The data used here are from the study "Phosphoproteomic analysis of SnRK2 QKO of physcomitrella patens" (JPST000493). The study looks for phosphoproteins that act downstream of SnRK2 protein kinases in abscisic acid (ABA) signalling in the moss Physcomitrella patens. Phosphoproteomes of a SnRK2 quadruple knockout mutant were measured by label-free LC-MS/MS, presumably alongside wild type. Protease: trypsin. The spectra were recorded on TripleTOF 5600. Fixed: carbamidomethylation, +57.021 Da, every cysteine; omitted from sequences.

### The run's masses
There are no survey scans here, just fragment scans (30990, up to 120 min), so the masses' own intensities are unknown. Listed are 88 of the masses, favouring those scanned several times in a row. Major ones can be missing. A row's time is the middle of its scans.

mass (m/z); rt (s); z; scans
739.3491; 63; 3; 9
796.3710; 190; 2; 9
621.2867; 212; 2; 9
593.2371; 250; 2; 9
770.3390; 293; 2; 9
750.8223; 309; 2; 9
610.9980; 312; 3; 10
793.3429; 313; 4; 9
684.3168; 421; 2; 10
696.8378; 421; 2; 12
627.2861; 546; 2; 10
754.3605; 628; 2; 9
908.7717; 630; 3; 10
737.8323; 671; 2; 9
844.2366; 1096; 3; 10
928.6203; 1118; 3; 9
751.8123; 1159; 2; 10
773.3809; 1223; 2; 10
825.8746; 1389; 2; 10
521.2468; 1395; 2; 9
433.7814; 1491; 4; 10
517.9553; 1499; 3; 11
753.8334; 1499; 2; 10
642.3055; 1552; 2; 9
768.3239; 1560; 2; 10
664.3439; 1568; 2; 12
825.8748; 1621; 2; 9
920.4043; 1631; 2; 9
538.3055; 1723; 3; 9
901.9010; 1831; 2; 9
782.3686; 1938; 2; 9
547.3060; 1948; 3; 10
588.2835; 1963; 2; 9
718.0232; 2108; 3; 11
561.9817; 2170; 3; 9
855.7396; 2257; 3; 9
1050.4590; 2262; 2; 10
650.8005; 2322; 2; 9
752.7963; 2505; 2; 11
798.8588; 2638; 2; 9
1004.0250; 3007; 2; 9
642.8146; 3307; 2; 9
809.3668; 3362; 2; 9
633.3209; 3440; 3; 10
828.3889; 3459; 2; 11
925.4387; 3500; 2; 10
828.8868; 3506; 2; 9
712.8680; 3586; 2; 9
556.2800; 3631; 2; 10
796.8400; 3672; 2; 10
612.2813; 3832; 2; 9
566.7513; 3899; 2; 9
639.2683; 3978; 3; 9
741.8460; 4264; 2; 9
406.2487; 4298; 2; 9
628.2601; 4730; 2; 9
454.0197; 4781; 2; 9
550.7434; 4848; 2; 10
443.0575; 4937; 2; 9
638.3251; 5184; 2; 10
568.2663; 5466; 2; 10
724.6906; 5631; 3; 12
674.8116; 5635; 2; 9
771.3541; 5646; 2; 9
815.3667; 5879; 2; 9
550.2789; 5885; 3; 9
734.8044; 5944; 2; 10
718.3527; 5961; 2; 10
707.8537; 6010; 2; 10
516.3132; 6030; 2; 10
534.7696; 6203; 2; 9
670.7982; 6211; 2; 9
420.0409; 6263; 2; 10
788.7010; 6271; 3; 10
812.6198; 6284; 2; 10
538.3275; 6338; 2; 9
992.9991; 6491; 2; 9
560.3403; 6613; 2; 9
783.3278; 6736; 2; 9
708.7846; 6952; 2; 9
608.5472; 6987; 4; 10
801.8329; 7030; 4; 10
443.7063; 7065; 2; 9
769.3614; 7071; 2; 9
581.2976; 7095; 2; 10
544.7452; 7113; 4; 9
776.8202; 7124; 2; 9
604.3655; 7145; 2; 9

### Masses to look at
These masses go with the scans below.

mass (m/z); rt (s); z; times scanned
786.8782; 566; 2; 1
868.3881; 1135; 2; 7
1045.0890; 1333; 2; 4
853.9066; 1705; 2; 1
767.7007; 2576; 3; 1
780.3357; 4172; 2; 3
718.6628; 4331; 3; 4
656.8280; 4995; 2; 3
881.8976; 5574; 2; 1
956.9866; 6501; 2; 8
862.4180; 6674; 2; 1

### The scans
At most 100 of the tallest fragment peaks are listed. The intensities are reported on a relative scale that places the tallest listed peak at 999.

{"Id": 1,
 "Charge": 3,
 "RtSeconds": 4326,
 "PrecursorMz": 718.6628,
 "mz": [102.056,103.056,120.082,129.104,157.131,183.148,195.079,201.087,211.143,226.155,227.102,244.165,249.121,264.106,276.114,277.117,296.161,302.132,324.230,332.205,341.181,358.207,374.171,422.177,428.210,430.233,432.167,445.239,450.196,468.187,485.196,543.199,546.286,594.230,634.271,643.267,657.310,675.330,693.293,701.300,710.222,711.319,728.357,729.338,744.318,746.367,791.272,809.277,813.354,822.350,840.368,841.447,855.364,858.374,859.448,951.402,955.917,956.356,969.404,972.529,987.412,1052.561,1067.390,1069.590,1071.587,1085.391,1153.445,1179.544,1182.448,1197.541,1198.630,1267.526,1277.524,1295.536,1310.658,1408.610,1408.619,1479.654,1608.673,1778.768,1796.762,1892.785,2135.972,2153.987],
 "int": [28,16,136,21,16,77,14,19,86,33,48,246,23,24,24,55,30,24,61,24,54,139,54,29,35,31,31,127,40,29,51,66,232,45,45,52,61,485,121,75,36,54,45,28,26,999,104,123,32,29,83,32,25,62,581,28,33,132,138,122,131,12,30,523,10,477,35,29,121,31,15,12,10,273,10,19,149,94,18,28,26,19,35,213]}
Candidate sequences:
  SS[+79.9663]SSHGSVFEPLLAETSNPK (very low)
  SSS[+79.9663]SHGSVFEPLLAETSNPK (very low)
  SSSS[+79.9663]HGSVFEPLLAETSNPK (very low)
  S[+79.9663]SSSHGSVFEPLLAETSNPK (very low)
The doubt is over which residue is modified.
Annotation (top candidate): 244.165 [y2] | 358.207 [y3] | 445.239 [y4] | 546.286 [y5] | 675.330 [y6] | 746.367 [y7] | 859.448 [y8] | 430.233 [y8^2+] | 972.529 [y9] | 1069.590 [y10] | 1198.630 [y11] | 710.222 [b7] | 809.277 [b8] | 956.356 [b9] | 1085.391 [b10] | 543.199 [b10^2+] | 1182.448 [b11] | 1295.536 [b12] | 1408.610 [b13] | 1479.654 [b14] | 1608.673 [b15] | 855.364 [b16^2+] | 1796.762 [b17] | 955.917 [b18^2+] | 129.104 [y1-H2O] | 226.155 [y2-H2O] | 341.181 [y3-NH3] | 428.210 [y4-NH3] | 657.310 [y6-H2O] | 728.357 [y7-H2O] | 729.338 [y7-NH3] | 841.447 [y8-H2O] | 1052.561 [y10-NH3] | 468.187 [b5-H3PO4] | 711.319 [b8-H3PO4] | 791.272 [b8-H2O] | 858.374 [b9-H3PO4] | 987.412 [b10-H3PO4] | 1067.390 [b10-H2O] | 1197.541 [b12-H3PO4] | 1277.524 [b12-H2O] | 1310.658 [b13-H3PO4] | 1778.768 [b17-H2O] | 1892.785 [b18-H2O] | 1267.526 [a12] | 183.148 [PL-CO internal] | 201.087 [AE internal] | 211.143 [PL internal] | 227.102 [EP internal] | 249.121 [FE-CO internal] | 277.117 [FE internal] | 302.132 [AET internal] | 324.230 [PLL internal] | 374.171 [FEP internal] | 102.056 [immonium E] | 120.082 [immonium F]

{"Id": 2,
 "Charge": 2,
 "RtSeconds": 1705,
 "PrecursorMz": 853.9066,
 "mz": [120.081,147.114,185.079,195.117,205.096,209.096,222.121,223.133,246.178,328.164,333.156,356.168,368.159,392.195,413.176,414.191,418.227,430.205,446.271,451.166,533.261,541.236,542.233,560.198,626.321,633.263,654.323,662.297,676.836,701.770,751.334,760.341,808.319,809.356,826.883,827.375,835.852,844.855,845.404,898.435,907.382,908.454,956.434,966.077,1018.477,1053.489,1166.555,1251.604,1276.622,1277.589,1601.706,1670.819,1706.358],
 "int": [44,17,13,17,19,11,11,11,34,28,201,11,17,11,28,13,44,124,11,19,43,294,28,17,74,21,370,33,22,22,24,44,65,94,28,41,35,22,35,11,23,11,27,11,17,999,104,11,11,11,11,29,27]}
Candidate sequences:
  [-17.0265]-QPFGQIPFFEDGDVK (high)
Annotation: 147.114 [y1] | 246.178 [y2] | 418.227 [y4] | 533.261 [y5] | 662.297 [y6] | 809.356 [y7] | 956.434 [y8] | 1053.489 [y9] | 1166.555 [y10] | 209.096 [b2] | 413.176 [b4] | 541.236 [b5] | 654.323 [b6] | 898.435 [b8] | 1276.622 [y11-H2O] | 1277.589 [y11-NH3] | 328.164 [a3] | 845.404 [parent-NH3^2+] | 205.096 [FG internal] | 333.156 [FGQ internal] | 392.195 [PFF internal] | 430.205 [PFGQ internal] | 120.081 [immonium F]

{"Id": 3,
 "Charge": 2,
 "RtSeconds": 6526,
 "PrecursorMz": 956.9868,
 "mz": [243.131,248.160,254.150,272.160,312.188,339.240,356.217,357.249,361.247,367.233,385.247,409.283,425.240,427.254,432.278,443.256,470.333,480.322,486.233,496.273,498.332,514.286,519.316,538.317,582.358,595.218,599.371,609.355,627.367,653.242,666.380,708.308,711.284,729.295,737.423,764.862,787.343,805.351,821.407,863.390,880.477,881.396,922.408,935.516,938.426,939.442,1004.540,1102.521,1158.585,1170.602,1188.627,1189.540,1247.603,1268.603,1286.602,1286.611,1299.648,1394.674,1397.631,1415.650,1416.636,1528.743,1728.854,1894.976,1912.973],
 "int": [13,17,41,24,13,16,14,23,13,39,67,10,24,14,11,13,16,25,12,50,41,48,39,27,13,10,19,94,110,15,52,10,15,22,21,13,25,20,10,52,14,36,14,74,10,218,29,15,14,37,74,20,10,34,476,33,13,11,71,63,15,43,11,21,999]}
Candidate sequences:
  LASILEPSS[+79.9663]PTAFSALTK (high)
Annotation: 248.160 [y2] | 361.247 [y3] | 432.278 [y4] | 519.316 [y5] | 666.380 [y6] | 737.423 [y7] | 935.516 [y9] | 1102.521 [y10] | 1189.540 [y11] | 1286.602 [y12] | 1415.650 [y13] | 1528.743 [y14] | 764.862 [y14^2+] | 821.407 [y15^2+] | 1728.854 [y16] | 272.160 [b3] | 385.247 [b4] | 498.332 [b5] | 627.367 [b6] | 1247.603 [b12] | 1394.674 [b13] | 1004.540 [y10-H3PO4] | 1188.627 [y12-H3PO4] | 1268.603 [y12-H2O] | 1397.631 [y13-H2O] | 254.150 [b3-H2O] | 367.233 [b4-H2O] | 480.322 [b5-H2O] | 609.355 [b6-H2O] | 880.477 [b9-H3PO4] | 357.249 [a4] | 470.333 [a5] | 1912.973 [parent] | 356.217 [ILE internal]

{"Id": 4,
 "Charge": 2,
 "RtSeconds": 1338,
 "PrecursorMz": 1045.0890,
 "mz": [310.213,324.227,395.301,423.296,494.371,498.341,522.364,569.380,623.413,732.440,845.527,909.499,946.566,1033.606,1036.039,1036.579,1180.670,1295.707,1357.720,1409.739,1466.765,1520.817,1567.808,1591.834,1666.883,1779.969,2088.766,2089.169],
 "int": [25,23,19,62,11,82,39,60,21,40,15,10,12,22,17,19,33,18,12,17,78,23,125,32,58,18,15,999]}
Candidate sequences:
  VPIIVTGNDFSTLYAPLIR (high)
Annotation: 498.341 [y4] | 569.380 [y5] | 732.440 [y6] | 845.527 [y7] | 946.566 [y8] | 1033.606 [y9] | 1180.670 [y10] | 1295.707 [y11] | 1409.739 [y12] | 1466.765 [y13] | 1567.808 [y14] | 1666.883 [y15] | 1779.969 [y16] | 310.213 [b3] | 423.296 [b4] | 522.364 [b5] | 623.413 [b6] | 909.499 [b9] | 1357.720 [b13] | 1520.817 [b14] | 1591.834 [b15] | 395.301 [a4] | 494.371 [a5] | 1036.579 [parent-NH3^2+] | 2089.169 [parent] | 324.227 [PII internal]

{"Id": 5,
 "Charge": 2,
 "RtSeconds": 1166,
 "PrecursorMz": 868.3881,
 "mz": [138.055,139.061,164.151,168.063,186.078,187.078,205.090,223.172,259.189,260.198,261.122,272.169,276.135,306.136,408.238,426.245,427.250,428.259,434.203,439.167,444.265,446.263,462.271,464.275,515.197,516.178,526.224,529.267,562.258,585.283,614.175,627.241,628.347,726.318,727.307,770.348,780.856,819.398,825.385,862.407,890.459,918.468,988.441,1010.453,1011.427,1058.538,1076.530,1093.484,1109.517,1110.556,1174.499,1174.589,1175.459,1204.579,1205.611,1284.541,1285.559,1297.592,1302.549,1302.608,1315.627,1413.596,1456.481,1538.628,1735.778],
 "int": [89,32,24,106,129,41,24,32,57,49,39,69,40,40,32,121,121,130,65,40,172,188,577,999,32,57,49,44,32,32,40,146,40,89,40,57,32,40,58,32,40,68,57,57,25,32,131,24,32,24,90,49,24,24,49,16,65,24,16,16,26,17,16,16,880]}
Candidate sequences:
  SAFQQGEYVVTSS[+79.9663]PR (high)
Annotation: 272.169 [y2] | 439.167 [y3] | 627.241 [y5] | 726.318 [y6] | 825.385 [y7] | 988.441 [y8] | 1174.499 [y10] | 1302.549 [y11] | 434.203 [b4] | 562.258 [b5] | 1010.453 [b9] | 1109.517 [b10] | 1297.592 [b12] | 529.267 [y5-H3PO4] | 628.347 [y6-H3PO4] | 890.459 [y8-H3PO4] | 1076.530 [y10-H3PO4] | 1204.579 [y11-H3PO4] | 1284.541 [y11-H2O] | 1285.559 [y11-NH3] | 1413.596 [y12-NH3] | 819.398 [parent-H3PO4^2+]

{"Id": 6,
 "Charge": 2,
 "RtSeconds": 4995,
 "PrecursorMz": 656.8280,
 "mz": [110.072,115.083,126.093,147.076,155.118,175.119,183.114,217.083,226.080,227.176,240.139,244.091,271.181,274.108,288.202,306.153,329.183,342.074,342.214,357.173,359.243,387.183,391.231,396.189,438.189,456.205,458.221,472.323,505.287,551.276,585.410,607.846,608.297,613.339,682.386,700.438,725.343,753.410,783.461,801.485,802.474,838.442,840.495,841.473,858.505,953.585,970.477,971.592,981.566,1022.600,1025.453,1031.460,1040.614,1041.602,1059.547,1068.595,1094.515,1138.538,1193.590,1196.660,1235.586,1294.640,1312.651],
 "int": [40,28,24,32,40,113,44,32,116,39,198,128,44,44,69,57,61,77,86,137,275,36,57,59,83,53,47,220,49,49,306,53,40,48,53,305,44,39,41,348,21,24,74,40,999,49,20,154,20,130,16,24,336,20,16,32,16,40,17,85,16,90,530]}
Candidate sequences:
  SSS[+79.9663]LGTDLIALR (medium)
  SS[+79.9663]SLGTDLIALR (very low)
  S[+79.9663]SSLGTDLIALR (very low)
The doubt is over which residue is modified.
Annotation (top candidate): 175.119 [y1] | 288.202 [y2] | 359.243 [y3] | 472.323 [y4] | 585.410 [y5] | 700.438 [y6] | 801.485 [y7] | 858.505 [y8] | 971.592 [y9] | 342.074 [b3] | 1025.453 [b10] | 1138.538 [b11] | 271.181 [y2-NH3] | 342.214 [y3-NH3] | 783.461 [y7-H2O] | 840.495 [y8-H2O] | 841.473 [y8-NH3] | 953.585 [y9-H2O] | 1040.614 [y10-H3PO4] | 244.091 [b3-H3PO4] | 357.173 [b4-H3PO4] | 147.076 [a2] | 607.846 [parent-H3PO4^2+] | 1312.651 [parent] | 217.083 [TD internal] | 227.176 [LI internal]

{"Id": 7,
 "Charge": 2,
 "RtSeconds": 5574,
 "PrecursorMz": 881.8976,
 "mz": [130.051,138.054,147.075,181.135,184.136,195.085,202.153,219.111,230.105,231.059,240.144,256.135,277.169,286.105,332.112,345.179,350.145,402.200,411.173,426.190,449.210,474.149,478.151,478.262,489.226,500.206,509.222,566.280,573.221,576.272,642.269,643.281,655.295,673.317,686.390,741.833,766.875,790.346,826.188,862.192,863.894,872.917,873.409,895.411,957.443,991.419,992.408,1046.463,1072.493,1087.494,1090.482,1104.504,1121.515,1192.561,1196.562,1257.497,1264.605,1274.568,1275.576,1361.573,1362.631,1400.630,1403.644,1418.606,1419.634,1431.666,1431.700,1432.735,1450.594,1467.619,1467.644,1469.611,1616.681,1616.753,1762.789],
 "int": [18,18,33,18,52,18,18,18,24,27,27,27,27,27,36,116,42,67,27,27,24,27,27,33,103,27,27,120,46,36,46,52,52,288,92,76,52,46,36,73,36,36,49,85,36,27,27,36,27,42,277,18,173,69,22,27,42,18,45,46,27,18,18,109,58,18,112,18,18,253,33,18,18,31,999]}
Candidate sequences:
  DDTPAAAPHDVPSSGPTQ (high)
Annotation: 147.075 [y1] | 345.179 [y3] | 402.200 [y4] | 489.226 [y5] | 576.272 [y6] | 673.317 [y7] | 1121.515 [y11] | 1192.561 [y12] | 1431.700 [y15] | 766.875 [y16^2+] | 231.059 [b2] | 332.112 [b3] | 500.206 [b5] | 642.269 [b7] | 991.419 [b10] | 1090.482 [b11] | 1274.568 [b13] | 1361.573 [b14] | 1418.606 [b15] | 130.051 [y1-NH3] | 655.295 [y7-H2O] | 1104.504 [y11-NH3] | 1400.630 [b15-H2O] | 1762.789 [parent] | 350.145 [PHD internal]

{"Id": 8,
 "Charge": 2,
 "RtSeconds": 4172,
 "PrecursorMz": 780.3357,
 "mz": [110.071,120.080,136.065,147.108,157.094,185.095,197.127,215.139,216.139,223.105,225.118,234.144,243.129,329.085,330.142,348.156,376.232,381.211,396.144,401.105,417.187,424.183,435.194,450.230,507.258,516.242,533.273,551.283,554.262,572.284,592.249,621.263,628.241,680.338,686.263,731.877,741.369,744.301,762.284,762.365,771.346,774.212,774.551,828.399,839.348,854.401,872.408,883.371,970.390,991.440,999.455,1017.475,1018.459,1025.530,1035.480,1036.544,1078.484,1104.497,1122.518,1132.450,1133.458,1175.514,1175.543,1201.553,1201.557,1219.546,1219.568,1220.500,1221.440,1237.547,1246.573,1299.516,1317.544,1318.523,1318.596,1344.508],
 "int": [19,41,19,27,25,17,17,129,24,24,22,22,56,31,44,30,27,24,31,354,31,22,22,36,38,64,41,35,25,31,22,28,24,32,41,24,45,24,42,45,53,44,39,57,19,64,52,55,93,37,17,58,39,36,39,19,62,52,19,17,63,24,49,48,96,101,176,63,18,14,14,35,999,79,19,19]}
Candidate sequences:
  EIPSYSSFTS[+79.9663]FSK (medium)
  EIPSYSSFT[+79.9663]SFSK (very low)
  EIPSYSS[+79.9663]FTSFSK (very low)
The doubt is over which residue is modified.
Annotation (top candidate): 234.144 [y2] | 381.211 [y3] | 883.371 [y7] | 970.390 [y8] | 1133.458 [y9] | 1220.500 [y10] | 1317.544 [y11] | 243.129 [b2] | 450.230 [y4-H3PO4] | 551.283 [y5-H3PO4] | 872.408 [y8-H3PO4] | 1035.480 [y9-H3PO4] | 1122.518 [y10-H3PO4] | 1219.568 [y11-H3PO4] | 1299.516 [y11-H2O] | 215.139 [a2] | 771.346 [parent-H2O^2+] | 330.142 [PSY-H2O internal] | 348.156 [PSY internal] | 120.080 [immonium F]

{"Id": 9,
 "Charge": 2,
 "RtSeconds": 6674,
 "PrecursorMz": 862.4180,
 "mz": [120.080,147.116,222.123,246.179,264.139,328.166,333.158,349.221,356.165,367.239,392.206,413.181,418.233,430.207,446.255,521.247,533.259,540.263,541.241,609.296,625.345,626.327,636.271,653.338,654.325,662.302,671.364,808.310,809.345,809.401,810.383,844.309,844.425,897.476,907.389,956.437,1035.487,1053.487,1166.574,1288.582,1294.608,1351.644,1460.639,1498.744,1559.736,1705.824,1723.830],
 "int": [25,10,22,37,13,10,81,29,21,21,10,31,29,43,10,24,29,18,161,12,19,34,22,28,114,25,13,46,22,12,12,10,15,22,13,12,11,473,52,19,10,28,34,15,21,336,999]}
Relative to scan 2, this peptide measures about 17.02 Da heavier. Recurring here: scan 2's y2, y4, y5, y6, y8, y9 and y10. Shifted by that mass: that scan's b4 to 430.207.
Candidate sequences:
  QPFGQIPFFEDGDVK (high)
Annotation: 246.179 [y2] | 418.233 [y4] | 533.259 [y5] | 662.302 [y6] | 956.437 [y8] | 1053.487 [y9] | 1166.574 [y10] | 1294.608 [y11] | 1351.644 [y12] | 1498.744 [y13] | 430.207 [b4] | 671.364 [b6] | 1035.487 [y9-H2O] | 356.165 [b3-NH3] | 413.181 [b4-NH3] | 540.263 [b5-H2O] | 541.241 [b5-NH3] | 653.338 [b6-H2O] | 654.325 [b6-NH3] | 897.476 [b8-H2O] | 1288.582 [b11-H2O] | 1460.639 [b13-H2O] | 1559.736 [b14-H2O] | 1723.830 [parent] | 333.158 [FGQ internal] | 636.271 [PFFED internal] | 120.080 [immonium F]

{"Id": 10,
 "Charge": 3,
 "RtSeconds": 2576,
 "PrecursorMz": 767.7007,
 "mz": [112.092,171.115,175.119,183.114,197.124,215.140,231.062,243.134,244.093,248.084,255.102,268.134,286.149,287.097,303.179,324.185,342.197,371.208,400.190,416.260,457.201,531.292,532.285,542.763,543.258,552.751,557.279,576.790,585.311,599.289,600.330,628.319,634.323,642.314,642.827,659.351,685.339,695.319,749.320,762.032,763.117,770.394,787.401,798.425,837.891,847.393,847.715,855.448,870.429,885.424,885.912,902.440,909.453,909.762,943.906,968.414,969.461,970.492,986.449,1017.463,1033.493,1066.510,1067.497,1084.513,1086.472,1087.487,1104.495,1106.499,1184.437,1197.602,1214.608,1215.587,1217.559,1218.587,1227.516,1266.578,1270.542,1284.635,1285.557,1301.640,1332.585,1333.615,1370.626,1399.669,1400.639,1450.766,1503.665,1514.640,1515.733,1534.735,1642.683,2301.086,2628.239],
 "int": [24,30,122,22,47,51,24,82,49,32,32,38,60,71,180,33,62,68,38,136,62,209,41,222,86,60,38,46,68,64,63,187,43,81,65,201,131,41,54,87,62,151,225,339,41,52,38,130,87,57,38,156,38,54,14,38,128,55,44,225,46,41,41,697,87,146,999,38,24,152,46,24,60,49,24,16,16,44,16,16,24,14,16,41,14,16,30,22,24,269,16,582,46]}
Candidate sequences:
  VDRWAGLGNDISDDQQDIQR (high)
Annotation: 175.119 [y1] | 303.179 [y2] | 416.260 [y3] | 531.292 [y4] | 659.351 [y5] | 787.401 [y6] | 902.440 [y7] | 1017.463 [y8] | 1104.495 [y9] | 552.751 [y9^2+] | 1217.559 [y10] | 1332.585 [y11] | 1503.665 [y13] | 371.208 [b3] | 557.279 [b4] | 628.319 [b5] | 685.339 [b6] | 798.425 [b7] | 855.448 [b8] | 1084.513 [b10] | 542.763 [b10^2+] | 1197.602 [b11] | 1284.635 [b12] | 642.827 [b12^2+] | 1399.669 [b13] | 885.912 [b16^2+] | 286.149 [y2-NH3] | 642.314 [y5-NH3] | 770.394 [y6-NH3] | 885.424 [y7-NH3] | 1086.472 [y9-H2O] | 1066.510 [b10-H2O] | 1067.497 [b10-NH3] | 749.320 [b14-NH3^2+] | 600.330 [a5] | 762.032 [parent-NH3^3+] | 2301.086 [parent] | 231.062 [DD internal] | 244.093 [DQ internal] | 287.097 [GND internal]

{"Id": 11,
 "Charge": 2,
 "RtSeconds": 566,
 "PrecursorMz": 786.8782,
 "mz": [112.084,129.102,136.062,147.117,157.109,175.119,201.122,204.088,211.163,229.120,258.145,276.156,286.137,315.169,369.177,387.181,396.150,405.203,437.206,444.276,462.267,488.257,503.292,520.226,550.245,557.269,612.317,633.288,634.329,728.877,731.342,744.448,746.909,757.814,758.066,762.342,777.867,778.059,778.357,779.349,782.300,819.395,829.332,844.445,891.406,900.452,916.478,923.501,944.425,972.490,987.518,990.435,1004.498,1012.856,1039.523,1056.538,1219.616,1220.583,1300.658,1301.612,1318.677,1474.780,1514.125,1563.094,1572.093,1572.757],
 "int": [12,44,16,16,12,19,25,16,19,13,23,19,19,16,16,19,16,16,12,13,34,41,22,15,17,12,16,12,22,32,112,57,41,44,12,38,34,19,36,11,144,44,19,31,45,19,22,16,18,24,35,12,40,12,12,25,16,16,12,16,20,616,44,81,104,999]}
Candidate sequences:
  RVYS[+79.9663]AGDIQTLNR (medium)
Annotation: 175.119 [y1] | 503.292 [y4] | 744.448 [y6] | 916.478 [y8] | 987.518 [y9] | 829.332 [b7] | 157.109 [y1-H2O] | 1056.538 [y10-H3PO4] | 1219.616 [y11-H3PO4] | 1318.677 [y12-H3PO4] | 488.257 [b4-H3PO4] | 731.342 [b7-H3PO4] | 844.445 [b8-H3PO4] | 972.490 [b9-H3PO4] | 1300.658 [b12-H3PO4] | 777.867 [parent-H2O^2+] | 778.357 [parent-NH3^2+] | 1572.757 [parent]

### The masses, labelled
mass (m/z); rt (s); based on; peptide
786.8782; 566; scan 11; RVYS[+79.9663]AGDIQTLNR (uncertain)
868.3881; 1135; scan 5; SAFQQGEYVVTSS[+79.9663]PR
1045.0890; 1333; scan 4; VPIIVTGNDFSTLYAPLIR
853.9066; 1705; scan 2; [-17.0265]-QPFGQIPFFEDGDVK
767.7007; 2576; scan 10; VDRWAGLGNDISDDQQDIQR
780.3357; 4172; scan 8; EIPSYSSFTS[+79.9663]FSK (site uncertain)
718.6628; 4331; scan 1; SS[+79.9663]SSHGSVFEPLLAETSNPK (site uncertain)
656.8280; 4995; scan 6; SSS[+79.9663]LGTDLIALR (site uncertain)
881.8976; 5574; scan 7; DDTPAAAPHDVPSSGPTQ
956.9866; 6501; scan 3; LASILEPSS[+79.9663]PTAFSALTK
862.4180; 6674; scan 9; QPFGQIPFFEDGDVK